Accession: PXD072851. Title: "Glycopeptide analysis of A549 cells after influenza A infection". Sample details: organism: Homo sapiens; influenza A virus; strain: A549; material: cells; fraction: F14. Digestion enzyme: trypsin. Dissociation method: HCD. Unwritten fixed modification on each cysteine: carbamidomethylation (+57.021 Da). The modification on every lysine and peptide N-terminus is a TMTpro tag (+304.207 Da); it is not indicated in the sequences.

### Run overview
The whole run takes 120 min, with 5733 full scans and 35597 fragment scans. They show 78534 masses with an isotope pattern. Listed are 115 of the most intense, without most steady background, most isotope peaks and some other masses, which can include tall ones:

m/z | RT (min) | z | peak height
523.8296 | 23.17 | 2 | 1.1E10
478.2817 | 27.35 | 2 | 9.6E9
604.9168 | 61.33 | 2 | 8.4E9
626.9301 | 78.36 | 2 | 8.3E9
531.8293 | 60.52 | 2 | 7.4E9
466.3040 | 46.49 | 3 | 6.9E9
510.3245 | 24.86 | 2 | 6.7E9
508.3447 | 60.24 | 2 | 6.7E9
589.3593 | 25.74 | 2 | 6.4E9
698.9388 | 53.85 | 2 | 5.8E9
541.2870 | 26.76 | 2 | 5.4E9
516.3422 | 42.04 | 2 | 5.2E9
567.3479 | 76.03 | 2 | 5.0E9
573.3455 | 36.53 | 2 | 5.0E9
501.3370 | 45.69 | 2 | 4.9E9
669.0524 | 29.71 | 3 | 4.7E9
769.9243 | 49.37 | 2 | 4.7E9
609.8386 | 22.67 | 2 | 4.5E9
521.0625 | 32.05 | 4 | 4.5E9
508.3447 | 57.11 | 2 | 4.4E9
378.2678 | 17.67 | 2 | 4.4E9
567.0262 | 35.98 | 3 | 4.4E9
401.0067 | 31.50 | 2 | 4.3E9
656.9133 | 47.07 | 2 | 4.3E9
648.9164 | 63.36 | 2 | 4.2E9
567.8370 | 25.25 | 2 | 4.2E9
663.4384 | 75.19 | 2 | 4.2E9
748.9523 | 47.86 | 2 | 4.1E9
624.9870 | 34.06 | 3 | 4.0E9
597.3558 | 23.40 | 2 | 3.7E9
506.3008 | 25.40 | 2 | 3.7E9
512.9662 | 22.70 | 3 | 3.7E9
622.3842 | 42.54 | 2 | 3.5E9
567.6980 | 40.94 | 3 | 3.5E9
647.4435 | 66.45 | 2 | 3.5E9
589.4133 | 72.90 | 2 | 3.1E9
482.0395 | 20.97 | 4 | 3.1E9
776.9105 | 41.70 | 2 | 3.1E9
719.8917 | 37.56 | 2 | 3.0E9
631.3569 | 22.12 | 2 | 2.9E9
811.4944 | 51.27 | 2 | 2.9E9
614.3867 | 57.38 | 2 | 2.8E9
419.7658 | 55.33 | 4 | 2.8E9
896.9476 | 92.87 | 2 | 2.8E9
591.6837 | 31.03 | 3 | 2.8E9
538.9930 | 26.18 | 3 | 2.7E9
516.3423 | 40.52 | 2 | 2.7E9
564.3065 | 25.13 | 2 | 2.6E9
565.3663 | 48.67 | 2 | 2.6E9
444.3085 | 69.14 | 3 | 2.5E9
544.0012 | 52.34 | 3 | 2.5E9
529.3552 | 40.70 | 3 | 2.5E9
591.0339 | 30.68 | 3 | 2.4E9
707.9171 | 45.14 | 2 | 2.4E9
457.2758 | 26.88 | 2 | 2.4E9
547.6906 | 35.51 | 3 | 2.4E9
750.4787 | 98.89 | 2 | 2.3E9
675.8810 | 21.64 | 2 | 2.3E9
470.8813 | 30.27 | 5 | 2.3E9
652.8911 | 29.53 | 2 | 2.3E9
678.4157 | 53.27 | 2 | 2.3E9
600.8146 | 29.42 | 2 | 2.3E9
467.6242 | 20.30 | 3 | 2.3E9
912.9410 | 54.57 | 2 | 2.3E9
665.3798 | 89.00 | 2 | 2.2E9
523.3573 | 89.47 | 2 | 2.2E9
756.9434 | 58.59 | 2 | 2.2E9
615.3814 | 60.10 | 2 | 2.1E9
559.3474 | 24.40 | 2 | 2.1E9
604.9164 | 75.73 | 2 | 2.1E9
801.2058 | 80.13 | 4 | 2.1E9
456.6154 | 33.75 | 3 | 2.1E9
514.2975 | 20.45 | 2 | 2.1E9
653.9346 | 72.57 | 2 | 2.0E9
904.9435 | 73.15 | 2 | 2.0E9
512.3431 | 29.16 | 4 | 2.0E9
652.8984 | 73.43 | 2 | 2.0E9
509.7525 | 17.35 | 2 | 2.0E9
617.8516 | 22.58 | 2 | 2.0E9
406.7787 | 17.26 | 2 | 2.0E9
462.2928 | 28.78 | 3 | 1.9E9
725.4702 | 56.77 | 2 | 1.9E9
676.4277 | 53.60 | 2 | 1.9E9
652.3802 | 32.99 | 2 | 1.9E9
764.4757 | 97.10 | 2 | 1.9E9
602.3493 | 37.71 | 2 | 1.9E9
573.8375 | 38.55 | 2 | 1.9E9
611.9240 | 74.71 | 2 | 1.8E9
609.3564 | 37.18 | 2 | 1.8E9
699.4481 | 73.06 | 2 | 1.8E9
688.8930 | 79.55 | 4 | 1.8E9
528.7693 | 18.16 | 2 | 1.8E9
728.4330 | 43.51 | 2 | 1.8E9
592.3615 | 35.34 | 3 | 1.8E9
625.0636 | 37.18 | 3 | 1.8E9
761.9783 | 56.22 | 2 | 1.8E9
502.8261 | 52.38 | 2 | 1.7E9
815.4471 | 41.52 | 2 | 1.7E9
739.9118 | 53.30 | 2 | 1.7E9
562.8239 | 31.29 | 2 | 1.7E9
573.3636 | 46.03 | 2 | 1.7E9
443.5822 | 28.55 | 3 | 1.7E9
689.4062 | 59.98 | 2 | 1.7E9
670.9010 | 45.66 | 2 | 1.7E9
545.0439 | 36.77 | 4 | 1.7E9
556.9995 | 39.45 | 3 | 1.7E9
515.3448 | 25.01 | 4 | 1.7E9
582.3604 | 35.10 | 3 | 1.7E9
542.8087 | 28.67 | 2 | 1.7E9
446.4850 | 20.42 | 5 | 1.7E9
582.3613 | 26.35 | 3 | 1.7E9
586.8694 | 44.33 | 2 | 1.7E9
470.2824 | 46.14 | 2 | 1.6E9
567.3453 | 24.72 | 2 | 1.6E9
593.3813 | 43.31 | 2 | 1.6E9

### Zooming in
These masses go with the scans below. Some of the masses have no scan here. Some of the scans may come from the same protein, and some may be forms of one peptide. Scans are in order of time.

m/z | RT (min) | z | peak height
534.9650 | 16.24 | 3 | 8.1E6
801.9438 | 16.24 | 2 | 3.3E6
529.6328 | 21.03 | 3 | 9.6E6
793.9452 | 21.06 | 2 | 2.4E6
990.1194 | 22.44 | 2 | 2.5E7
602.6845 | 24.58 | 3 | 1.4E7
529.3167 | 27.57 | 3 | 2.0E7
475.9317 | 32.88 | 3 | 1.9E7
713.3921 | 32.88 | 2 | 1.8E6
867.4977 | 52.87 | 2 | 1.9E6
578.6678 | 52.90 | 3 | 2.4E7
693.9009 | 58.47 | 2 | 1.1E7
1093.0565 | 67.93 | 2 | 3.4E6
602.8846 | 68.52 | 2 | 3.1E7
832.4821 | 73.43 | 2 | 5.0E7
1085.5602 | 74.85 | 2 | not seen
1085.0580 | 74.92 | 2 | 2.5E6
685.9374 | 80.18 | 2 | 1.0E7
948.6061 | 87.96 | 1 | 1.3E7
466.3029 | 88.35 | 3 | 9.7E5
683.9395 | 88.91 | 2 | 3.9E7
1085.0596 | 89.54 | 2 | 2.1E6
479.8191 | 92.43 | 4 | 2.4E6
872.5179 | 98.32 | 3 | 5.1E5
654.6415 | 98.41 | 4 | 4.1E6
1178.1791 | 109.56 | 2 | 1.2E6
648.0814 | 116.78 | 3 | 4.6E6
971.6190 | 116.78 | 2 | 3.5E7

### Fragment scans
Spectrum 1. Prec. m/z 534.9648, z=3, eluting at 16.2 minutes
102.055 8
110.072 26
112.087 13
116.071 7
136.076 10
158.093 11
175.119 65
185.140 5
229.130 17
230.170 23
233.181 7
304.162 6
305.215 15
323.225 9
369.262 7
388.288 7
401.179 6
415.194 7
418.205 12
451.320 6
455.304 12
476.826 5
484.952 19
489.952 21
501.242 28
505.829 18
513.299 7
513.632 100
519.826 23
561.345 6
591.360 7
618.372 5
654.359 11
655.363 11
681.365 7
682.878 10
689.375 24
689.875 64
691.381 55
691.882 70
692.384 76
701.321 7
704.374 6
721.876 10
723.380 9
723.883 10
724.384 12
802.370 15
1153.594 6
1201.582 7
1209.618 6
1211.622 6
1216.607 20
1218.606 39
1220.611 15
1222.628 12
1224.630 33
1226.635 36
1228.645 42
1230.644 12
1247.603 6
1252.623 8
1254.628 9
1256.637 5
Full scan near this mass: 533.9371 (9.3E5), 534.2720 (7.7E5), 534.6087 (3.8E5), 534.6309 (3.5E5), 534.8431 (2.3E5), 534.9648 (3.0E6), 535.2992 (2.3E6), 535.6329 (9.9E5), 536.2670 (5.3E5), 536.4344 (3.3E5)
Peaks accounted for: 175.119 -> y1, 304.162 -> y2, 418.205 -> y3, 369.262 -> b1²⁺, 455.304 -> b3²⁺, 519.826 -> b4²⁺, 158.093 -> y1-NH3, 401.179 -> y3-NH3, 501.242 -> y4-CH4SO, 701.321 -> y6-CH4SO, 802.370 -> y7-CH4SO, 513.632 -> precursor-CH4SO³⁺, 102.055 -> E immonium, 112.087 -> R-NH3 immonium, 305.215 -> cleaved tag
Interpretation: KTAEM[+15.9949]NER (fairly confident, 90%)
Source protein: SWI/SNF-related matrix-associated actin-dependent regulator of chromatin subfamily A member 1 (SMARCA1, P28370)

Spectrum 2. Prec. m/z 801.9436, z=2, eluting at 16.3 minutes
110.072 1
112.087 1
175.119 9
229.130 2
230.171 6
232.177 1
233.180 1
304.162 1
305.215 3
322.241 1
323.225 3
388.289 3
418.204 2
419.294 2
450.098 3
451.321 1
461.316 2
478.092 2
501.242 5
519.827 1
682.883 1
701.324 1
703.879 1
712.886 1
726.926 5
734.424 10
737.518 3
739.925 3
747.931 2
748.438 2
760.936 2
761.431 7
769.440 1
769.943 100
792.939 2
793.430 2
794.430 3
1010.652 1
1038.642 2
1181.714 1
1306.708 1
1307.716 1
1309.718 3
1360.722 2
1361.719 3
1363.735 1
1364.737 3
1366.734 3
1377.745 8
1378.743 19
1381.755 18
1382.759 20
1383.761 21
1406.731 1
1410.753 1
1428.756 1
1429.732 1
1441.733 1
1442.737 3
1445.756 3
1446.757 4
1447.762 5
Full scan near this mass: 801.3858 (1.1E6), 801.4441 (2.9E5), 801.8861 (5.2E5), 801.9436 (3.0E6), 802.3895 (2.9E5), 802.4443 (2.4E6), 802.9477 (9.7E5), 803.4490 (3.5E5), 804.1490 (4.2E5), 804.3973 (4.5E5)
The same neutral mass as scan 1, at another charge and at about the same time. Recurring here: scan 1's b4²⁺, y1, y2 and y3.
Peaks accounted for: 175.119 -> y1, 304.162 -> y2, 418.204 -> y3, 737.518 -> b1, 1038.642 -> b4, 519.827 -> b4²⁺, 1428.756 -> b7, 501.242 -> y4-CH4SO, 701.324 -> y6-CH4SO, 1410.753 -> b7-H2O, 1010.652 -> a4, 769.943 -> precursor-CH4SO²⁺, 792.939 -> precursor-H2O²⁺, 793.430 -> precursor-NH3²⁺, 112.087 -> R-NH3 immonium, 305.215 -> cleaved tag
Interpretation: KTAEM[+15.9949]NER (fairly confident, 90%)
Source protein: SWI/SNF-related matrix-associated actin-dependent regulator of chromatin subfamily A member 1 (SMARCA1, P28370)

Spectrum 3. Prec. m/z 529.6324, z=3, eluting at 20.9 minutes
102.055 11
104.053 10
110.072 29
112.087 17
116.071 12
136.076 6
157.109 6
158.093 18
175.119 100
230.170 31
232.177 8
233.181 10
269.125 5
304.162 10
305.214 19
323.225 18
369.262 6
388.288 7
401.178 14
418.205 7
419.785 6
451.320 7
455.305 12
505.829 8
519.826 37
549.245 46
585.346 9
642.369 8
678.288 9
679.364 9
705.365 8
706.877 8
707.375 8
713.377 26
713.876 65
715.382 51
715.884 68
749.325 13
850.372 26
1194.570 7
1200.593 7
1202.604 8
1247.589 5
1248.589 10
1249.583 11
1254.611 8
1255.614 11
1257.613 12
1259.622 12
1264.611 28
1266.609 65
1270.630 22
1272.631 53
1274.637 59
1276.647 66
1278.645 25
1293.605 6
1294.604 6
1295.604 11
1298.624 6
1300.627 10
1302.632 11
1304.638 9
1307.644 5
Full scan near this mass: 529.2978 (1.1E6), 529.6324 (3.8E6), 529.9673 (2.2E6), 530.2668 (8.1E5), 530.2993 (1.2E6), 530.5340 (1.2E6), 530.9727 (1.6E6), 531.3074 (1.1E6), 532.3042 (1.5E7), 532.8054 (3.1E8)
Compared with scan 1, this peptide measures about 16.00 Da lighter. Recurring here: that scan's b1²⁺, b3²⁺, b4²⁺, y1, y2 and y3.
Peaks accounted for: 175.119 -> y1, 304.162 -> y2, 418.205 -> y3, 549.245 -> y4, 678.288 -> y5, 749.325 -> y6, 850.372 -> y7, 369.262 -> b1²⁺, 419.785 -> b2²⁺, 455.305 -> b3²⁺, 519.826 -> b4²⁺, 585.346 -> b5²⁺, 642.369 -> b6²⁺, 157.109 -> y1-H2O, 158.093 -> y1-NH3, 401.178 -> y3-NH3, 102.055 -> E immonium, 104.053 -> M immonium, 112.087 -> R-NH3 immonium, 305.214 -> cleaved tag
Interpretation: KTAEMNER (confident, 99%)
Source protein: SWI/SNF-related matrix-associated actin-dependent regulator of chromatin subfamily A member 1 (SMARCA1, P28370)

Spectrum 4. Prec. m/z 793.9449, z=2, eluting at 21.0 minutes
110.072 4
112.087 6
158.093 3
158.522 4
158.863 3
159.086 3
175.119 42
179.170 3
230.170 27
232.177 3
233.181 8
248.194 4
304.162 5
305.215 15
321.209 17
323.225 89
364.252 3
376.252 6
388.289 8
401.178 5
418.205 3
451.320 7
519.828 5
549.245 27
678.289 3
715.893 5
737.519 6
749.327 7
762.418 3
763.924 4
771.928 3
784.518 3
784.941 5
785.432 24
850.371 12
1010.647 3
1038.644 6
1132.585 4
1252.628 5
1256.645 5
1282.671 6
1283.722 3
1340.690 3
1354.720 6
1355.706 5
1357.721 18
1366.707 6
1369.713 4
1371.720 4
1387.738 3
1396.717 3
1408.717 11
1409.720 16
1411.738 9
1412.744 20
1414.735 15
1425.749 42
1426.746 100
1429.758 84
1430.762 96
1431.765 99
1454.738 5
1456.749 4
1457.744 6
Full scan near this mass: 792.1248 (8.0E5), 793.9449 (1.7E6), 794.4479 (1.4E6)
The same neutral mass as scan 3, in a different charge state and at about the same time. Recurring here: scan 3's b4²⁺, y1, y2, y3, y4, y5, y6 and y7.
Peaks accounted for: 175.119 -> y1, 304.162 -> y2, 418.205 -> y3, 549.245 -> y4, 678.289 -> y5, 749.327 -> y6, 850.371 -> y7, 737.519 -> b1, 1038.644 -> b4, 519.828 -> b4²⁺, 1283.722 -> b6, 158.093 -> y1-NH3, 401.178 -> y3-NH3, 1010.647 -> a4, 784.941 -> precursor-H2O²⁺, 785.432 -> precursor-NH3²⁺, 112.087 -> R-NH3 immonium, 305.215 -> cleaved tag
Interpretation: KTAEMNER (confident, 99%)
Source protein: SWI/SNF-related matrix-associated actin-dependent regulator of chromatin subfamily A member 1 (SMARCA1, P28370)

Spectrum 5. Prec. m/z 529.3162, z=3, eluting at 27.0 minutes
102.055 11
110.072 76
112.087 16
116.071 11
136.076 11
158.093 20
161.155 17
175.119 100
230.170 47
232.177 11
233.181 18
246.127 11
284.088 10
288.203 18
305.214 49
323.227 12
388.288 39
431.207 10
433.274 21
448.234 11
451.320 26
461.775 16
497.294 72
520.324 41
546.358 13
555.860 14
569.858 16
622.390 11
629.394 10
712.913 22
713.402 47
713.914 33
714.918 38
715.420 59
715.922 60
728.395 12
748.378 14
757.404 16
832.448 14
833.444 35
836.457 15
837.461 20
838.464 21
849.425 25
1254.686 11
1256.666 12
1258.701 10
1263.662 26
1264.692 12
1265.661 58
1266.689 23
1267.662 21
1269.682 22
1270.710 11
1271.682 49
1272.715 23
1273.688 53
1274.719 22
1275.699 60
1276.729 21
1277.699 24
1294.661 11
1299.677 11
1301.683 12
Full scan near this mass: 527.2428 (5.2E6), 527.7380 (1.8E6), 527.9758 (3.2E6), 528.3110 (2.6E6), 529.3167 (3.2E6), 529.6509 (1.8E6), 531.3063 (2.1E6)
Peaks accounted for: 175.119 -> y1, 288.203 -> y2, 448.234 -> y3, 748.378 -> y6, 849.425 -> y7, 520.324 -> b4²⁺, 569.858 -> b5²⁺, 158.093 -> y1-NH3, 431.207 -> y3-NH3, 112.087 -> R-NH3 immonium, 305.214 -> cleaved tag
Interpretation: KTSNVCIR (confident, 99%)
Source protein: SWI/SNF-related matrix-associated actin-dependent regulator of chromatin subfamily A member 1 (SMARCA1, P28370)

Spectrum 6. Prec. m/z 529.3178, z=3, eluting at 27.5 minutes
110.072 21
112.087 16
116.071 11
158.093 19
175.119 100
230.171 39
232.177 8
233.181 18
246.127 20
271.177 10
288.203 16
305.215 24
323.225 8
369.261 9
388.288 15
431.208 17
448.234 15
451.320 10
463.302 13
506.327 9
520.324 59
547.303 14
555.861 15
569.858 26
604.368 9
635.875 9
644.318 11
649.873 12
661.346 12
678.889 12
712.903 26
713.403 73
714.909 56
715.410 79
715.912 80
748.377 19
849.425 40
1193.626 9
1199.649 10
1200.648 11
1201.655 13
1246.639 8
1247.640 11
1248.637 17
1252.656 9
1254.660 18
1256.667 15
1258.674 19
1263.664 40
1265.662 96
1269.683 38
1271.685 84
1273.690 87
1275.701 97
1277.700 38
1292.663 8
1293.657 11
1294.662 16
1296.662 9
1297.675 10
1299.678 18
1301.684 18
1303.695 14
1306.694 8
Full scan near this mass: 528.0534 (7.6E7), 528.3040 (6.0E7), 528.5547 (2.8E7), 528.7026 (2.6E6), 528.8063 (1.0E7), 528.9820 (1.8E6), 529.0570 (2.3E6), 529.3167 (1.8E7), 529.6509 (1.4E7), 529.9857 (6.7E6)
The same precursor as scan 5. Shared peaks include that scan's b4²⁺, b5²⁺, y1, y2, y3, y6 and y7.
Peaks accounted for: 175.119 -> y1, 288.203 -> y2, 448.234 -> y3, 547.303 -> y4, 661.346 -> y5, 748.377 -> y6, 849.425 -> y7, 369.261 -> b1²⁺, 463.302 -> b3²⁺, 520.324 -> b4²⁺, 569.858 -> b5²⁺, 649.873 -> b6²⁺, 158.093 -> y1-NH3, 271.177 -> y2-NH3, 431.208 -> y3-NH3, 644.318 -> y5-NH3, 112.087 -> R-NH3 immonium, 305.215 -> cleaved tag
Interpretation: KTSNVCIR (confident, 99%)
Source protein: SWI/SNF-related matrix-associated actin-dependent regulator of chromatin subfamily A member 1 (SMARCA1, P28370)

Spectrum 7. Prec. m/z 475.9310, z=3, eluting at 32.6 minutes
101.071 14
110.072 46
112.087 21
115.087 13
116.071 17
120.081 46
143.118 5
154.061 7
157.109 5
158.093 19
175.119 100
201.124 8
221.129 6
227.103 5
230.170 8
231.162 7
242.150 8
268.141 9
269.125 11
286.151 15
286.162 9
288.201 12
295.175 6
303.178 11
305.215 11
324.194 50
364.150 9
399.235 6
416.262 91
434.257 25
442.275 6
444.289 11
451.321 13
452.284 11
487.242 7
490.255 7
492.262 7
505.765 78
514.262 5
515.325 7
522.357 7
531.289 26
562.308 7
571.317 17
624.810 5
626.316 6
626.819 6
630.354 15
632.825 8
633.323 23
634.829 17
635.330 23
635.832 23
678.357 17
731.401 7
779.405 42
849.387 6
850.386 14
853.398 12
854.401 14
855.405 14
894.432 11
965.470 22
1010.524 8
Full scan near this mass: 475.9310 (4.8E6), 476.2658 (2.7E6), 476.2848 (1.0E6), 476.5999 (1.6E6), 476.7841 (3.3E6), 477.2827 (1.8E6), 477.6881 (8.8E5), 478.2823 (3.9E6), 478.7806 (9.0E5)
Peaks accounted for: 175.119 -> y1, 303.178 -> y2, 416.262 -> y3, 531.289 -> y4, 678.357 -> y5, 779.405 -> y6, 894.432 -> y7, 965.470 -> y8, 231.162 -> b1²⁺, 324.194 -> b3²⁺, 1010.524 -> b6, 505.765 -> b6²⁺, 562.308 -> b7²⁺, 157.109 -> y1-H2O, 158.093 -> y1-NH3, 286.151 -> y2-NH3, 399.235 -> y3-NH3, 514.262 -> y4-NH3, 515.325 -> b2-NH3, 630.354 -> b3-NH3, 731.401 -> b4-NH3, 242.150 -> int. LQ, 364.150 -> int. DTF, 101.071 -> Q immonium, 112.087 -> R-NH3 immonium, 120.081 -> F immonium, 305.215 -> cleaved tag
Interpretation: RADTFDLQR (confident, 99%)
Source protein: Dolichyl-diphosphooligosaccharide--protein glycosyltransferase subunit TUSC3 (TUSC3, Q13454)

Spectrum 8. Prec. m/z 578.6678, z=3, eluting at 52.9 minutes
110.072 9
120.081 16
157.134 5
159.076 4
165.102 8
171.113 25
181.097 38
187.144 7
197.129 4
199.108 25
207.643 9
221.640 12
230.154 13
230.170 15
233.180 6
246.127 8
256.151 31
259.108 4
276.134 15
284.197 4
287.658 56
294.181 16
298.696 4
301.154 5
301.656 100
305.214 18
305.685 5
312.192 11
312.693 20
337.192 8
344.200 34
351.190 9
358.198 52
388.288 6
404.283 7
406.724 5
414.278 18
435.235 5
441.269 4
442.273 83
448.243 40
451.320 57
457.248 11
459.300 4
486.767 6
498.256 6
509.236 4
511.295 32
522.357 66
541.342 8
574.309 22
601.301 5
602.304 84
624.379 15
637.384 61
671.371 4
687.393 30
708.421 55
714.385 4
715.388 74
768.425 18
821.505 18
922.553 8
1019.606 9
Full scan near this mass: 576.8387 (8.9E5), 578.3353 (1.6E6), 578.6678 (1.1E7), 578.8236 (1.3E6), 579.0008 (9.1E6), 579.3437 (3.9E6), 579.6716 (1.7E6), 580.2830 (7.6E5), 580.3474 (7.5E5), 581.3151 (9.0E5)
Peaks accounted for: 451.320 -> y1, 522.357 -> y2, 637.384 -> y3, 708.421 -> y4, 821.505 -> y5, 922.553 -> y6, 1019.606 -> y7, 442.273 -> b1, 221.640 -> b1²⁺, 602.304 -> b2, 301.656 -> b2²⁺, 715.388 -> b3, 358.198 -> b3²⁺, 406.724 -> b4²⁺, 457.248 -> b5²⁺, 448.243 -> b5-H2O²⁺, 414.278 -> a1, 574.309 -> a2, 687.393 -> a3, 171.113 -> int. PT-CO, 181.097 -> int. PT-H2O, 199.108 -> int. PT, 294.181 -> int. LPT-H2O, 312.192 -> int. LPT, 498.256 -> int. PTLAD, 110.072 -> H immonium, 305.214 -> cleaved tag
Interpretation: HCLPTLADAK (confident, 99%)
Source protein: BRCA1-A complex subunit RAP80 (UIMC1, Q96RL1)

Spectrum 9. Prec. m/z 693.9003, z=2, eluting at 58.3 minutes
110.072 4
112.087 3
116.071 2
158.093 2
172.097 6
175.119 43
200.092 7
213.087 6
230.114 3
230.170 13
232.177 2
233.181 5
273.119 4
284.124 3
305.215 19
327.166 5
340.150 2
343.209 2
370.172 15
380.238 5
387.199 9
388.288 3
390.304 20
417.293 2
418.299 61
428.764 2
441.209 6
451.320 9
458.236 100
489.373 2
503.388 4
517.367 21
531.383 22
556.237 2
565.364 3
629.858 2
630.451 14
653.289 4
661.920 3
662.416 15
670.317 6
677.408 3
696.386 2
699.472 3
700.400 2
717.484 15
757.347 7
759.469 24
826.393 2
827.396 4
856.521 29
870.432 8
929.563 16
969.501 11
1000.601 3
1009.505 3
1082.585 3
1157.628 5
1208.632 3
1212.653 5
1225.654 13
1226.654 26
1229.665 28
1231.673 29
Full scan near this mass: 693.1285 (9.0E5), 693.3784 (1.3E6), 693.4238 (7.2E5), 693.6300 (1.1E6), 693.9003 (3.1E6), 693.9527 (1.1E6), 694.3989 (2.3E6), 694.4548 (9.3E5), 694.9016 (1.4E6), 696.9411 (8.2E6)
Peaks accounted for: 175.119 -> y1, 387.199 -> y3, 458.236 -> y4, 670.317 -> y6, 757.347 -> y7, 870.432 -> y8, 969.501 -> y9, 418.299 -> b1, 517.367 -> b2, 630.451 -> b3, 717.484 -> b4, 929.563 -> b6, 1000.601 -> b7, 158.093 -> y1-NH3, 273.119 -> y2-NH3, 370.172 -> y3-NH3, 441.209 -> y4-NH3, 556.237 -> y5-NH3, 653.289 -> y6-NH3, 699.472 -> b4-H2O, 390.304 -> a1, 489.373 -> a2, 213.087 -> int. PD, 284.124 -> int. PDA, 112.087 -> R-NH3 immonium, 305.215 -> cleaved tag
Interpretation: LVLSPDAPDR (confident, 99%)
Source protein: RNA polymerase II subunit A C-terminal domain phosphatase (CTDP1, Q9Y5B0)

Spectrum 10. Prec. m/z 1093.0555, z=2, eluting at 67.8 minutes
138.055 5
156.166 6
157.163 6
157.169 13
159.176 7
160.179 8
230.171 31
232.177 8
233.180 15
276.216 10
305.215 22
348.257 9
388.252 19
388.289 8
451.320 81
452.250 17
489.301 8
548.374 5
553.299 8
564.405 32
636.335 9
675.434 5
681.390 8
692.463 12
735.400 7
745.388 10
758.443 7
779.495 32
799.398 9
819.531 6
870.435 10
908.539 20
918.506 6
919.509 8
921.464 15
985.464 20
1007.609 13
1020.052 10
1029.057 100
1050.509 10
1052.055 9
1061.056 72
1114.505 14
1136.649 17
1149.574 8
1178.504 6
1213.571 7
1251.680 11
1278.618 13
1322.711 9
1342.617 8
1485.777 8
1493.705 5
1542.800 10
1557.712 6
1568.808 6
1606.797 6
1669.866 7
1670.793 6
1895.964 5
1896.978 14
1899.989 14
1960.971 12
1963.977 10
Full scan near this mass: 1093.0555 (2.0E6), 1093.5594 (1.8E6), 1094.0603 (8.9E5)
Peaks accounted for: 451.320 -> y1, 564.405 -> y2, 692.463 -> y3, 779.495 -> y4, 908.539 -> y5, 1007.609 -> y6, 1136.649 -> y7, 1251.680 -> y8, 1322.711 -> y9, 1485.777 -> y10, 452.250 -> b1, 553.299 -> b2, 1178.504 -> b7, 675.434 -> y3-NH3, 1568.808 -> y11-CH4SO, 1669.866 -> y12-CH4SO, 489.301 -> b2-CH4SO, 636.335 -> b3-CH4SO, 799.398 -> b4-CH4SO, 870.435 -> b5-CH4SO, 985.464 -> b6-CH4SO, 1114.505 -> b7-CH4SO, 1213.571 -> b8-CH4SO, 1342.617 -> b9-CH4SO, 1557.712 -> b11-CH4SO, 1670.793 -> b12-CH4SO, 1061.056 -> precursor-CH4SO²⁺, 305.215 -> cleaved tag
Interpretation: M[+15.9949]TM[+15.9949]YADEVESQLK (confident, 99%)
Source protein: Nuclear cap-binding protein subunit 3 (NCBP3, Q53F19)

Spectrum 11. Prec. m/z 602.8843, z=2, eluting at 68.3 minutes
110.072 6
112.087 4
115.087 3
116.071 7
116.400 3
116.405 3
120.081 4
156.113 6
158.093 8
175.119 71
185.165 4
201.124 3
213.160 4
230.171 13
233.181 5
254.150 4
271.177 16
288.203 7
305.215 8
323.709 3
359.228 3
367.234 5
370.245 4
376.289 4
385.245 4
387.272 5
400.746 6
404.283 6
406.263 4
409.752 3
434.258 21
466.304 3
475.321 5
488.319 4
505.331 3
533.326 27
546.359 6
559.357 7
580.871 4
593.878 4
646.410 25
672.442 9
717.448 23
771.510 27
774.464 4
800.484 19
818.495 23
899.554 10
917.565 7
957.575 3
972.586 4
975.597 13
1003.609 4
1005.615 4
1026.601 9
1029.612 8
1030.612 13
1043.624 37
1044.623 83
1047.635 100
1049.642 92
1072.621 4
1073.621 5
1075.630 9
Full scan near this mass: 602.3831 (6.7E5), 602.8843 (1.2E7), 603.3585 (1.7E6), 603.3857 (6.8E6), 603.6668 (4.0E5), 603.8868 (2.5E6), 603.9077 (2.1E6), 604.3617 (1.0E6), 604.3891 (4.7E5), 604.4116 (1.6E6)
Peaks accounted for: 175.119 -> y1, 288.203 -> y2, 387.272 -> y3, 488.319 -> y4, 559.357 -> y5, 672.442 -> y6, 771.510 -> y7, 434.258 -> b1, 533.326 -> b2, 646.410 -> b3, 717.448 -> b4, 818.495 -> b5, 917.565 -> b6, 158.093 -> y1-NH3, 271.177 -> y2-NH3, 370.245 -> y3-NH3, 800.484 -> b5-H2O, 899.554 -> b6-H2O, 406.263 -> a1, 505.331 -> a2, 593.878 -> precursor-H2O²⁺, 385.245 -> int. VIAT, 112.087 -> R-NH3 immonium, 305.215 -> cleaved tag
Interpretation: EVIATVIR (confident, 99%)
Source protein: Proteasome activator complex subunit 4 (PSME4, Q14997)

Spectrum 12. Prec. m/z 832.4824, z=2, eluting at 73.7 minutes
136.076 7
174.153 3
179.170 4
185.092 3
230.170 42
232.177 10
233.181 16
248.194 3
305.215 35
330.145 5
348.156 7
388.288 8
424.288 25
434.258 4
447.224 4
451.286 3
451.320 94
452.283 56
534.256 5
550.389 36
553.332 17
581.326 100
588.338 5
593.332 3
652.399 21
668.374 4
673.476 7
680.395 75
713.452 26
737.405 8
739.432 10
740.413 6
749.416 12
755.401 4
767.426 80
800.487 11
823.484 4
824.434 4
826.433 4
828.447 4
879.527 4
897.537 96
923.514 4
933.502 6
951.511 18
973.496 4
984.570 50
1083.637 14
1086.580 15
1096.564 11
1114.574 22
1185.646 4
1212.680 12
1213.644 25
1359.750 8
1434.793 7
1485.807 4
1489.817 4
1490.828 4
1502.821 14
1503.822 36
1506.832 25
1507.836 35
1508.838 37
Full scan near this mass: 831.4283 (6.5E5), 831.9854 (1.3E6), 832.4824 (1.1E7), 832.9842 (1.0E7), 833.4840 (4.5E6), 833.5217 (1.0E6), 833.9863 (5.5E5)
Peaks accounted for: 451.320 -> y1, 550.389 -> y2, 713.452 -> y3, 800.487 -> y4, 897.537 -> y5, 984.570 -> y6, 1083.637 -> y7, 1212.680 -> y8, 452.283 -> b1, 581.326 -> b2, 680.395 -> b3, 767.426 -> b4, 951.511 -> b6, 1114.574 -> b7, 1213.644 -> b8, 879.527 -> y5-H2O, 749.416 -> b4-H2O, 933.502 -> b6-H2O, 1096.564 -> b7-H2O, 424.288 -> a1, 553.332 -> a2, 652.399 -> a3, 739.432 -> a4, 923.514 -> a6, 1086.580 -> a7, 1185.646 -> a8, 823.484 -> precursor-H2O²⁺, 185.092 -> int. SP, 330.145 -> int. PSY-H2O, 348.156 -> int. PSY, 447.224 -> int. PSYV, 136.076 -> Y immonium, 305.215 -> cleaved tag
Interpretation: FEVSPSYVK (confident, 99%)
Source protein: SWI/SNF-related matrix-associated actin-dependent regulator of chromatin subfamily A member 1 (SMARCA1, P28370)

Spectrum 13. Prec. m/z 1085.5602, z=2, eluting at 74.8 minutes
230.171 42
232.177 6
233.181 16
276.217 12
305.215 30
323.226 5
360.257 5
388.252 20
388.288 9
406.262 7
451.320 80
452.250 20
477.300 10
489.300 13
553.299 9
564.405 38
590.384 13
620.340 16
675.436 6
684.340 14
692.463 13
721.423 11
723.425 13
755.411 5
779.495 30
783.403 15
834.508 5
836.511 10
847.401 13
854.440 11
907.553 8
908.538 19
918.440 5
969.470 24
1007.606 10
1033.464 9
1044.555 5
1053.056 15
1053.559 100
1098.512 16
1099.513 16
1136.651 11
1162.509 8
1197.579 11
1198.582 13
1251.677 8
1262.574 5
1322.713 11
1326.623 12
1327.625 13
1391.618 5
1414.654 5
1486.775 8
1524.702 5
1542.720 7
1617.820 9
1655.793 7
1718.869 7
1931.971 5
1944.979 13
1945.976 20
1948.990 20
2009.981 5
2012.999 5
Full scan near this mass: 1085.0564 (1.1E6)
Peaks accounted for: 451.320 -> y1, 564.405 -> y2, 692.463 -> y3, 779.495 -> y4, 908.538 -> y5, 1007.606 -> y6, 1136.651 -> y7, 1251.677 -> y8, 1322.713 -> y9, 452.250 -> b1, 553.299 -> b2, 684.340 -> b3, 847.401 -> b4, 918.440 -> b5, 1033.464 -> b6, 1162.509 -> b7, 675.436 -> y3-NH3, 489.300 -> b2-CH4SO, 620.340 -> b3-CH4SO, 783.403 -> b4-CH4SO, 854.440 -> b5-CH4SO, 969.470 -> b6-CH4SO, 1098.512 -> b7-CH4SO, 1197.579 -> b8-CH4SO, 1326.623 -> b9-CH4SO, 1053.056 -> precursor-CH4SO²⁺, 305.215 -> cleaved tag, 1053.559 -> precursor-CH4SO²⁺ M+1, 1099.513 -> b7-CH4SO M+1, 1198.582 -> b8-CH4SO M+1, 1327.625 -> b9-CH4SO M+1
Interpretation: M[+15.9949]TMYADEVESQLK as its M+1 isotope (confident, 99%)
Source protein: Nuclear cap-binding protein subunit 3 (NCBP3, Q53F19)

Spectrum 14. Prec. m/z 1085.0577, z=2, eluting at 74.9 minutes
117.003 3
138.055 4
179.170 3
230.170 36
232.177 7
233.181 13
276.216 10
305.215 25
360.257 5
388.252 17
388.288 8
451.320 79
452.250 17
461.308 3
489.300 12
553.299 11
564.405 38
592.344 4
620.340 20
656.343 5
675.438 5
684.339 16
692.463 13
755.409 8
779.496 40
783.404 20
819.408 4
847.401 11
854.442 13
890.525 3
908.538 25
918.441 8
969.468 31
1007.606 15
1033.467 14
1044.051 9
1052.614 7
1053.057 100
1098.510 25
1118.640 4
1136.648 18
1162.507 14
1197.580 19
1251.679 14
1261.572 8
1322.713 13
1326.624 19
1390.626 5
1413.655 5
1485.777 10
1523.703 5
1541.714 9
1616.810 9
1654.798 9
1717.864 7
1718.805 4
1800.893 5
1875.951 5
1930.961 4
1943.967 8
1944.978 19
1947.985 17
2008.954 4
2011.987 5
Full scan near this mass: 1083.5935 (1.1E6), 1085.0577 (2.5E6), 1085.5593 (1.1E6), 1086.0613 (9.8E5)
Compared with scan 10, this peptide measures about 16.00 Da lighter. Shared peaks include that scan's y3, y4, y5, y6, y7, y8, y9 and y10. Shifted by that mass: that scan's b7 to 1162.507.
Peaks accounted for: 451.320 -> y1, 564.405 -> y2, 692.463 -> y3, 779.496 -> y4, 908.538 -> y5, 1007.606 -> y6, 1136.648 -> y7, 1251.679 -> y8, 1322.713 -> y9, 1485.777 -> y10, 1616.810 -> y11, 1717.864 -> y12, 452.250 -> b1, 553.299 -> b2, 684.339 -> b3, 847.401 -> b4, 918.441 -> b5, 1033.467 -> b6, 1162.507 -> b7, 1261.572 -> b8, 1390.626 -> b9, 1718.805 -> b12, 675.438 -> y3-NH3, 890.525 -> y5-H2O, 1118.640 -> y7-H2O, 489.300 -> b2-CH4SO, 620.340 -> b3-CH4SO, 783.404 -> b4-CH4SO, 854.442 -> b5-CH4SO, 969.468 -> b6-CH4SO, 1098.510 -> b7-CH4SO, 1197.580 -> b8-CH4SO, 1326.624 -> b9-CH4SO, 1413.655 -> b10-CH4SO, 1541.714 -> b11-CH4SO, 1654.798 -> b12-CH4SO, 656.343 -> a3, 819.408 -> a4, 1053.057 -> precursor-CH4SO²⁺, 305.215 -> cleaved tag
Interpretation: M[+15.9949]TMYADEVESQLK (confident, 99%)
Source protein: Nuclear cap-binding protein subunit 3 (NCBP3, Q53F19)

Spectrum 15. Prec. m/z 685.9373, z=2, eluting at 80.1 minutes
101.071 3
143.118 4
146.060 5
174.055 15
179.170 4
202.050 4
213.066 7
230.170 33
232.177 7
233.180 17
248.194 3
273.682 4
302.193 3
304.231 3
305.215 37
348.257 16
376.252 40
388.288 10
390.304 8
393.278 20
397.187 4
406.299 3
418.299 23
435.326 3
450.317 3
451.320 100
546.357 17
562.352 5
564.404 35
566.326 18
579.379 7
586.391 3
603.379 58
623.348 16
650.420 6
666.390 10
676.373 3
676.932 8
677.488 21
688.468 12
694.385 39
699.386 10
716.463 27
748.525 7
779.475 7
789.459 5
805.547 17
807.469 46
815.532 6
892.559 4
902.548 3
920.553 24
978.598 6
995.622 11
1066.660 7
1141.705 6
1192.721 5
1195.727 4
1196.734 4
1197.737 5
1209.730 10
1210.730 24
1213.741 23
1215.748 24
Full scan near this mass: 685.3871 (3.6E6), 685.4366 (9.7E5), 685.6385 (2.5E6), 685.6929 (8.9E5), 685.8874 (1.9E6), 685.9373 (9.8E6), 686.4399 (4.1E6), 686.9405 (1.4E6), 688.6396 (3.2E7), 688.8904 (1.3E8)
Peaks accounted for: 451.320 -> y1, 564.404 -> y2, 677.488 -> y3, 748.525 -> y4, 805.547 -> y5, 995.622 -> y6, 376.252 -> b1, 566.326 -> b2, 623.348 -> b3, 694.385 -> b4, 807.469 -> b5, 920.553 -> b6, 978.598 -> y6-NH3, 676.373 -> b4-H2O, 789.459 -> b5-H2O, 902.548 -> b6-H2O, 348.257 -> a1, 666.390 -> a4, 779.475 -> a5, 892.559 -> a6, 676.932 -> precursor-H2O²⁺, 305.215 -> cleaved tag
Interpretation: AW[+3.9949]GALIK (fairly confident, 90%)
Source protein: Nuclear cap-binding protein subunit 3 (NCBP3, Q53F19)

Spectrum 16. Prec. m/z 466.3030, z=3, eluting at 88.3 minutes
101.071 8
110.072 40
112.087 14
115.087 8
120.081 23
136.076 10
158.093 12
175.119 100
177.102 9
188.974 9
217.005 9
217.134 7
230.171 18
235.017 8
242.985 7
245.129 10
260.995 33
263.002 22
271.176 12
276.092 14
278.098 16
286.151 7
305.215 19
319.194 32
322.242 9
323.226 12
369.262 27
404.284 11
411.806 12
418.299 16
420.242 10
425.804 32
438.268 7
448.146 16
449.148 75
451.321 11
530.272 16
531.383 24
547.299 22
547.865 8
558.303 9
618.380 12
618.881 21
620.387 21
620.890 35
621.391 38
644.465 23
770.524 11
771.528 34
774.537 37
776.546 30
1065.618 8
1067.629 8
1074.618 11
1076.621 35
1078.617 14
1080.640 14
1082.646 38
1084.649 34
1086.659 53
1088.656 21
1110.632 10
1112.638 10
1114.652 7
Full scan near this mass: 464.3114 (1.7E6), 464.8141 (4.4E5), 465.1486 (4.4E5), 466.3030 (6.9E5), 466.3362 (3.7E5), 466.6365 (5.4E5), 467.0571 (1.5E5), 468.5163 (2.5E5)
Peaks accounted for: none
Interpretation: not identified

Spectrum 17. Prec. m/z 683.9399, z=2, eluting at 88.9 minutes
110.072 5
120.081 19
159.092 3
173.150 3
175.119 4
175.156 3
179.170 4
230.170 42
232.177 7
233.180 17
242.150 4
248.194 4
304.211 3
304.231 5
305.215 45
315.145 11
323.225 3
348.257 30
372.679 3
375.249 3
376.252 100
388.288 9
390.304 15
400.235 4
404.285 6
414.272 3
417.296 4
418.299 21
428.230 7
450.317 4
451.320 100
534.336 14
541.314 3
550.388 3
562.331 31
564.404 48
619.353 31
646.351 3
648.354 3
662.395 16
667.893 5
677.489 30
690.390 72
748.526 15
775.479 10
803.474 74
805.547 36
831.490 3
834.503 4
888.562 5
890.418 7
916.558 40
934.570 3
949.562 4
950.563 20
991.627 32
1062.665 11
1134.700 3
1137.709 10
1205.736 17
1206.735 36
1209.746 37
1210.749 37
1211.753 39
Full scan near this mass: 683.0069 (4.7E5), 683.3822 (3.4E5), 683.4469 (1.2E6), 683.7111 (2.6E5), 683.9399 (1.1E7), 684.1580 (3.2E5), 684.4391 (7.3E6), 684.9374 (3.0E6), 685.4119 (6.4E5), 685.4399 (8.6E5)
Against scan 15, this peptide measures about 3.99 Da lighter. The peaks in common include scan 15's b1, y1, y2, y3, y4 and y5. Shifted by that mass: scan 15's b2 to 562.331, b3 to 619.353, b4 to 690.390, b5 to 803.474, b6 to 916.558.
Peaks accounted for: 451.320 -> y1, 564.404 -> y2, 677.489 -> y3, 748.526 -> y4, 805.547 -> y5, 991.627 -> y6, 376.252 -> b1, 562.331 -> b2, 619.353 -> b3, 690.390 -> b4, 803.474 -> b5, 916.558 -> b6, 348.257 -> a1, 534.336 -> a2, 662.395 -> a4, 775.479 -> a5, 888.562 -> a6, 242.150 -> int. GAL, 315.145 -> int. WGA, 428.230 -> int. WGAL, 159.092 -> W immonium, 305.215 -> cleaved tag
Interpretation: AWGALIK (confident, 99%)
Source protein: Nuclear cap-binding protein subunit 3 (NCBP3, Q53F19)

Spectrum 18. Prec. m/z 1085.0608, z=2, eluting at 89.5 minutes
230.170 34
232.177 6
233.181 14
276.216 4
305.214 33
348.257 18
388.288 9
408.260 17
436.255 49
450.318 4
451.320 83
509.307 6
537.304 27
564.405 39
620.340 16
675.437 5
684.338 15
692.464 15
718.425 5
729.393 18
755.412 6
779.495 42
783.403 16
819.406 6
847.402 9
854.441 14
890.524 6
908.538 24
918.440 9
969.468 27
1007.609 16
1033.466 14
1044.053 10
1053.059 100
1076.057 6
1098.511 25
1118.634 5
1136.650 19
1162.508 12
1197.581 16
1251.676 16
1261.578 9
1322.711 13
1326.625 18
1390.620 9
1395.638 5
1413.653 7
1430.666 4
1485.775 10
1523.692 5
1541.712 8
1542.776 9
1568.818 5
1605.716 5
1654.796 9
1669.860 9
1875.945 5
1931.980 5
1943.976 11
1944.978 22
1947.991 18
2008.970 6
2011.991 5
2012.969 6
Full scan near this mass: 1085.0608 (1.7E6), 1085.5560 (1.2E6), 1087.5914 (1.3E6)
The same precursor as scan 14, but 15 min later. A modification may sit on another residue here, which would move the fragments between the two sites. Recurring here: that scan's y3, y4, y5, y6, y7, y8, y9 and y10.
Peaks accounted for: 451.320 -> y1, 564.405 -> y2, 692.464 -> y3, 779.495 -> y4, 908.538 -> y5, 1007.609 -> y6, 1136.650 -> y7, 1251.676 -> y8, 1322.711 -> y9, 1485.775 -> y10, 436.255 -> b1, 537.304 -> b2, 684.338 -> b3, 847.402 -> b4, 918.440 -> b5, 1033.466 -> b6, 1162.508 -> b7, 1261.578 -> b8, 1390.620 -> b9, 1605.716 -> b11, 675.437 -> y3-NH3, 890.524 -> y5-H2O, 1118.634 -> y7-H2O, 1568.818 -> y11-CH4SO, 1669.860 -> y12-CH4SO, 620.340 -> b3-CH4SO, 783.403 -> b4-CH4SO, 854.441 -> b5-CH4SO, 969.468 -> b6-CH4SO, 1098.511 -> b7-CH4SO, 1197.581 -> b8-CH4SO, 1326.625 -> b9-CH4SO, 1413.653 -> b10-CH4SO, 1541.712 -> b11-CH4SO, 1654.796 -> b12-CH4SO, 408.260 -> a1, 509.307 -> a2, 819.406 -> a4, 1053.059 -> precursor-CH4SO²⁺, 1076.057 -> precursor-H2O²⁺, 305.214 -> cleaved tag
Interpretation: MTM[+15.9949]YADEVESQLK (confident, 99%)
Source protein: Nuclear cap-binding protein subunit 3 (NCBP3, Q53F19)

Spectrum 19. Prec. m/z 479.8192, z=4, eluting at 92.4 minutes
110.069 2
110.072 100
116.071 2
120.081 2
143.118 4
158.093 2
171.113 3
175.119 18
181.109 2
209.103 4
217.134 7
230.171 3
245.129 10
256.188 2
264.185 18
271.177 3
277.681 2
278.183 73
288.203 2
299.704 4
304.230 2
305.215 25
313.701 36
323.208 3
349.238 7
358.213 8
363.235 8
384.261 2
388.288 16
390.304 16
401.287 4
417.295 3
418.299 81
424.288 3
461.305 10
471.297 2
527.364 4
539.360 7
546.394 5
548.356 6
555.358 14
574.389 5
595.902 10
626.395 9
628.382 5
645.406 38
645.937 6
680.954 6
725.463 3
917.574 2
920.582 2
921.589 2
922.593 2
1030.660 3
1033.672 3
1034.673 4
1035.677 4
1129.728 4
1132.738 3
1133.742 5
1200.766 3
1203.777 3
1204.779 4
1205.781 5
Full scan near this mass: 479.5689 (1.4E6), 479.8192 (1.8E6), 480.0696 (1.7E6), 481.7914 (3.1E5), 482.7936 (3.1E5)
Peaks accounted for: 175.119 -> y1, 288.203 -> y2, 401.287 -> y3, 548.356 -> y4, 645.406 -> y5, 323.208 -> y5²⁺, 539.360 -> y6²⁺, 595.902 -> y7²⁺, 680.954 -> y9²⁺, 418.299 -> b1, 555.358 -> b2, 278.183 -> b2²⁺, 626.395 -> b3, 313.701 -> b3²⁺, 725.463 -> b4, 363.235 -> b4²⁺, 424.288 -> b6³⁺, 158.093 -> y1-NH3, 271.177 -> y2-NH3, 384.261 -> y3-NH3, 628.382 -> y5-NH3, 390.304 -> a1, 527.364 -> a2, 143.118 -> int. AV-CO, 171.113 -> int. AV, 181.109 -> int. HA-CO, 209.103 -> int. HA, 217.134 -> int. PF-CO, 245.129 -> int. PF, 358.213 -> int. PFL, 471.297 -> int. PFLL, 546.394 -> int. LK, 110.072 -> H immonium, 120.081 -> F immonium, 305.215 -> cleaved tag
Interpretation: LHAVLKPFLLR as its M+1 isotope (confident, 99%)
Source protein: SWI/SNF-related matrix-associated actin-dependent regulator of chromatin subfamily A member 1 (SMARCA1, P28370)

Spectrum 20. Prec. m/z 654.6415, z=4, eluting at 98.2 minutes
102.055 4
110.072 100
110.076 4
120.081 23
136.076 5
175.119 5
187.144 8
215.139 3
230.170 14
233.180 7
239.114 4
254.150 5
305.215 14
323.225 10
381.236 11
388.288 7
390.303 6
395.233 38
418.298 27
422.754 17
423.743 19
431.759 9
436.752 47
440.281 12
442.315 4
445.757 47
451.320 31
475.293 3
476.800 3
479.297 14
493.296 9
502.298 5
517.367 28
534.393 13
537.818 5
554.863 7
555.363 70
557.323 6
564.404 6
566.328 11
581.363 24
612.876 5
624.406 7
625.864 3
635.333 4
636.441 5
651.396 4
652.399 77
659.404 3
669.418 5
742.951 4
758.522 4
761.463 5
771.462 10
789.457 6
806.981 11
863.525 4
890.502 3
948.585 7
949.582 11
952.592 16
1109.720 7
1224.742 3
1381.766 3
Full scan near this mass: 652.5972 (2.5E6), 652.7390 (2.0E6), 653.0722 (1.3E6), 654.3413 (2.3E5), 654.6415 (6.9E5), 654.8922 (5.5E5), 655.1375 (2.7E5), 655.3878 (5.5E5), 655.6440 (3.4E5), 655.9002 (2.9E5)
Peaks accounted for: 451.320 -> y1, 442.315 -> y2²⁺, 1109.720 -> y4, 555.363 -> y4²⁺, 1224.742 -> y5, 612.876 -> y5²⁺, 669.418 -> y6²⁺, 742.951 -> y7²⁺, 771.462 -> y8²⁺, 806.981 -> y9²⁺, 863.525 -> y10²⁺, 418.298 -> b1, 581.363 -> b2, 652.399 -> b3, 789.457 -> b4, 395.233 -> b4²⁺, 890.502 -> b5, 445.757 -> b5²⁺, 502.298 -> b6²⁺, 537.818 -> b7²⁺, 566.328 -> b8²⁺, 436.752 -> b5-H2O²⁺, 493.296 -> b6-H2O²⁺, 557.323 -> b8-H2O²⁺, 390.303 -> a1, 624.406 -> a3, 761.463 -> a4, 187.144 -> int. TI-CO, 215.139 -> int. TI, 239.114 -> int. HT, 659.404 -> int. PEK, 102.055 -> E immonium, 110.072 -> H immonium, 120.081 -> F immonium, 136.076 -> Y immonium, 305.215 -> cleaved tag
Interpretation: LYAHTIAGFLDPEKK (confident, 99%)
Source protein: RNA polymerase II subunit A C-terminal domain phosphatase (CTDP1, Q9Y5B0)

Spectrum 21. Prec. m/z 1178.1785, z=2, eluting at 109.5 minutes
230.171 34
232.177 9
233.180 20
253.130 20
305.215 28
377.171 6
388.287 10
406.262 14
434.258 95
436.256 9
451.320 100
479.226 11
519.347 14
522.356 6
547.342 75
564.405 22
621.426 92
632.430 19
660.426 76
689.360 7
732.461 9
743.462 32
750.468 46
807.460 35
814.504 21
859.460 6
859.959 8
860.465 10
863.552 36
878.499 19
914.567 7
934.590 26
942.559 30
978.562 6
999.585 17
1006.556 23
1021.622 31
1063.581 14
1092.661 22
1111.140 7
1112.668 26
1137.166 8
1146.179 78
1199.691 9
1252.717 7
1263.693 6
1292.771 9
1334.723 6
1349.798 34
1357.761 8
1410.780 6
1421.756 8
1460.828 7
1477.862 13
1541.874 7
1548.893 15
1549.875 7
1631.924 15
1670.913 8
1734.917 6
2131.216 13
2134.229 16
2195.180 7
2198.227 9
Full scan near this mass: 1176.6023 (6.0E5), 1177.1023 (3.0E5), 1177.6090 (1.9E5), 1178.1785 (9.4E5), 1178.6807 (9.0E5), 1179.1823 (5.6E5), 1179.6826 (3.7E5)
Peaks accounted for: 451.320 -> y1, 564.405 -> y2, 621.426 -> y3, 750.468 -> y4, 863.552 -> y5, 934.590 -> y6, 1021.622 -> y7, 1092.661 -> y8, 1292.771 -> y10, 1349.798 -> y11, 1477.862 -> y12, 1548.893 -> y13, 434.258 -> b1, 547.342 -> b2, 660.426 -> b3, 807.460 -> b4, 878.499 -> b5, 1006.556 -> b6, 1063.581 -> b7, 1263.693 -> b9, 1334.723 -> b10, 1421.756 -> b11, 1734.917 -> b14, 732.461 -> y4-H2O, 1460.828 -> y12-NH3, 1631.924 -> y14-CH4SO, 743.462 -> b4-CH4SO, 814.504 -> b5-CH4SO, 942.559 -> b6-CH4SO, 999.585 -> b7-CH4SO, 1112.668 -> b8-CH4SO, 1199.691 -> b9-CH4SO, 1357.761 -> b11-CH4SO, 406.262 -> a1, 519.347 -> a2, 632.430 -> a3, 978.562 -> a6, 1146.179 -> precursor-CH4SO²⁺, 305.215 -> cleaved tag
Interpretation: ELLM[+15.9949]AQGLSASALEGLK (confident, 99%)
Source protein: Kinesin-like protein KIF1C (KIF1C, O43896)

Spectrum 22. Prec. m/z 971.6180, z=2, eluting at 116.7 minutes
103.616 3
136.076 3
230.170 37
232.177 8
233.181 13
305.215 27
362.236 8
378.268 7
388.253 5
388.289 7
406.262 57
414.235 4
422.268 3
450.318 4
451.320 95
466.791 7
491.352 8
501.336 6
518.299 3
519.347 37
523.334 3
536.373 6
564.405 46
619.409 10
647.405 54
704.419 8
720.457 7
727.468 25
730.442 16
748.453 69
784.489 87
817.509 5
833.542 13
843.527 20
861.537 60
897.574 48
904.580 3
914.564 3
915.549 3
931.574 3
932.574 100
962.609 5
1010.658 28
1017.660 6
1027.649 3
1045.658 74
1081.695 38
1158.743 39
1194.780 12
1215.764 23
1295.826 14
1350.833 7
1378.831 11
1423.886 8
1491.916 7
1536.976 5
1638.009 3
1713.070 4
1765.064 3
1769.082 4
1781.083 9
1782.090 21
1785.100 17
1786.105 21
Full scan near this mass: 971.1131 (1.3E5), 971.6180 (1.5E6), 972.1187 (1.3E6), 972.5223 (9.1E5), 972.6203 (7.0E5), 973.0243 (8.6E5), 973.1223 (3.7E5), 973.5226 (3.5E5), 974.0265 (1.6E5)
Peaks accounted for: 451.320 -> y1, 564.405 -> y2, 727.468 -> y3, 784.489 -> y4, 897.574 -> y5, 1010.658 -> y6, 1081.695 -> y7, 1194.780 -> y8, 1295.826 -> y9, 1423.886 -> y10, 1536.976 -> y11, 406.262 -> b1, 519.347 -> b2, 647.405 -> b3, 748.453 -> b4, 861.537 -> b5, 932.574 -> b6, 1045.658 -> b7, 1158.743 -> b8, 1215.764 -> b9, 1378.831 -> b10, 1491.916 -> b11, 501.336 -> b2-H2O, 730.442 -> b4-H2O, 843.527 -> b5-H2O, 914.564 -> b6-H2O, 915.549 -> b6-NH3, 1027.649 -> b7-H2O, 378.268 -> a1, 491.352 -> a2, 619.409 -> a3, 720.457 -> a4, 833.542 -> a5, 904.580 -> a6, 1017.660 -> a7, 1350.833 -> a10, 962.609 -> precursor-H2O²⁺, 414.235 -> int. QTIA, 136.076 -> Y immonium, 305.215 -> cleaved tag
Interpretation: TLQTIALLGYLK (confident, 99%)
Source protein: SWI/SNF-related matrix-associated actin-dependent regulator of chromatin subfamily A member 1 (SMARCA1, P28370)

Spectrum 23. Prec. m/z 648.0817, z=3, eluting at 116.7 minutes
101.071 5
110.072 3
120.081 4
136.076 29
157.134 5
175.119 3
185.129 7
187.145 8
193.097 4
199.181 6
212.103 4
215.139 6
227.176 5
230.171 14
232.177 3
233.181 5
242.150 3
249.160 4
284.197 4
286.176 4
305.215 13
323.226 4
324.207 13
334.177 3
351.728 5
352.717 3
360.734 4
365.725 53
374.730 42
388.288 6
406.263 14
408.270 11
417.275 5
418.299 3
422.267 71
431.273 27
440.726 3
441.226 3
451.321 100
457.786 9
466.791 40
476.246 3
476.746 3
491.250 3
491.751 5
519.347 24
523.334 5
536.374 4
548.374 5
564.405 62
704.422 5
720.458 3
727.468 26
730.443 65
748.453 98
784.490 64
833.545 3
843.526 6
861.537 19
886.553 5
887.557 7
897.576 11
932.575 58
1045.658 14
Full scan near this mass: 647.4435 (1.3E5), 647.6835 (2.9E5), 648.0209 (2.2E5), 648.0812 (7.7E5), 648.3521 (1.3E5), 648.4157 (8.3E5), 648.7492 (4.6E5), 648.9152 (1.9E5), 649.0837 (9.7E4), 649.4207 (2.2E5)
Same neutral mass as scan 22, at another charge and at about the same time. Recurring here: scan 22's b5, b6, b7, y1, y2, y3, y4 and y5.
Peaks accounted for: 451.321 -> y1, 564.405 -> y2, 727.468 -> y3, 784.490 -> y4, 897.576 -> y5, 406.263 -> b1, 519.347 -> b2, 748.453 -> b4, 861.537 -> b5, 932.575 -> b6, 1045.658 -> b7, 730.443 -> b4-H2O, 843.526 -> b5-H2O, 720.458 -> a4, 833.545 -> a5, 157.134 -> int. IA-CO, 185.129 -> int. IA, 187.145 -> int. TI-CO, 199.181 -> int. LL-CO, 215.139 -> int. TI, 227.176 -> int. LL, 242.150 -> int. LQ, 284.197 -> int. LLG, 286.176 -> int. TIA, 334.177 -> int. LGY, 101.071 -> Q immonium, 136.076 -> Y immonium, 305.215 -> cleaved tag
Interpretation: TLQTIALLGYLK (confident, 99%)
Source protein: SWI/SNF-related matrix-associated actin-dependent regulator of chromatin subfamily A member 1 (SMARCA1, P28370)

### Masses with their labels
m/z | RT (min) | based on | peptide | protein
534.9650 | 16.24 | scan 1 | KTAEM[+15.9949]NER | SMARCA1
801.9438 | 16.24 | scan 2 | KTAEM[+15.9949]NER | SMARCA1
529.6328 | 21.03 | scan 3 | KTAEMNER | SMARCA1
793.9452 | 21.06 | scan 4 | KTAEMNER | SMARCA1
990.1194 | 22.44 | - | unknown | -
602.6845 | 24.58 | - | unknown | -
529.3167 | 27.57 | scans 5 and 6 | KTSNVCIR | SMARCA1
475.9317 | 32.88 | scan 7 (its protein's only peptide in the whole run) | RADTFDLQR | TUSC3 (rests on one peptide)
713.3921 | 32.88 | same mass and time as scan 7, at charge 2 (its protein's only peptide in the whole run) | RADTFDLQR | TUSC3 (rests on one peptide)
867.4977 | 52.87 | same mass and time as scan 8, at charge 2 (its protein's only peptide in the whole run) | HCLPTLADAK | UIMC1 (rests on one peptide)
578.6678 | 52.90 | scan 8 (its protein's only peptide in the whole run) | HCLPTLADAK | UIMC1 (rests on one peptide)
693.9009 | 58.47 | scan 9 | LVLSPDAPDR | CTDP1
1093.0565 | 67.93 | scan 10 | M[+15.9949]TM[+15.9949]YADEVESQLK | NCBP3
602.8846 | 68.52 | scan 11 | EVIATVIR | PSME4
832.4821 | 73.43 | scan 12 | FEVSPSYVK | SMARCA1
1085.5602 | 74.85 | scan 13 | M[+15.9949]TMYADEVESQLK as its M+1 isotope | NCBP3
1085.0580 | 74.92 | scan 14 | M[+15.9949]TMYADEVESQLK | NCBP3
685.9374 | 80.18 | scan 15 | AW[+3.9949]GALIK | NCBP3
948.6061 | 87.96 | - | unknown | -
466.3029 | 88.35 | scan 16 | unknown | -
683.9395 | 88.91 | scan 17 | AWGALIK | NCBP3
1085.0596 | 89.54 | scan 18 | MTM[+15.9949]YADEVESQLK | NCBP3
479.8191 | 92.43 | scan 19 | LHAVLKPFLLR as its M+1 isotope | SMARCA1
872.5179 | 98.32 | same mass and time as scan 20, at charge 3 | LYAHTIAGFLDPEKK | CTDP1
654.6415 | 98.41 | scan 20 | LYAHTIAGFLDPEKK | CTDP1
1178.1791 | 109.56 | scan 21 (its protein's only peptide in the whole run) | ELLM[+15.9949]AQGLSASALEGLK | KIF1C (rests on one peptide)
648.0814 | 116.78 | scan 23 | TLQTIALLGYLK | SMARCA1
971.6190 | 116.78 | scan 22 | TLQTIALLGYLK | SMARCA1

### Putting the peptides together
- Scans 1, 2, 3, 4, 5, 6, 12, 19, 22 and 23: 5 peptides of SWI/SNF-related matrix-associated actin-dependent regulator of chromatin subfamily A member 1 (SMARCA1, P28370). These scans cover residues 163-179, 215-226, 387-397 and 687-694 of its 1042 residues.
- Scans 9 and 20: 2 peptides of RNA polymerase II subunit A C-terminal domain phosphatase (CTDP1, Q9Y5B0). These scans cover residues 251-265 and 671-680 of its 961 residues.
- Scans 10, 13, 14, 15, 17 and 18: 2 peptides of Nuclear cap-binding protein subunit 3 (NCBP3, Q53F19). These scans cover residues 422-434 and 580-586 of its 620 residues.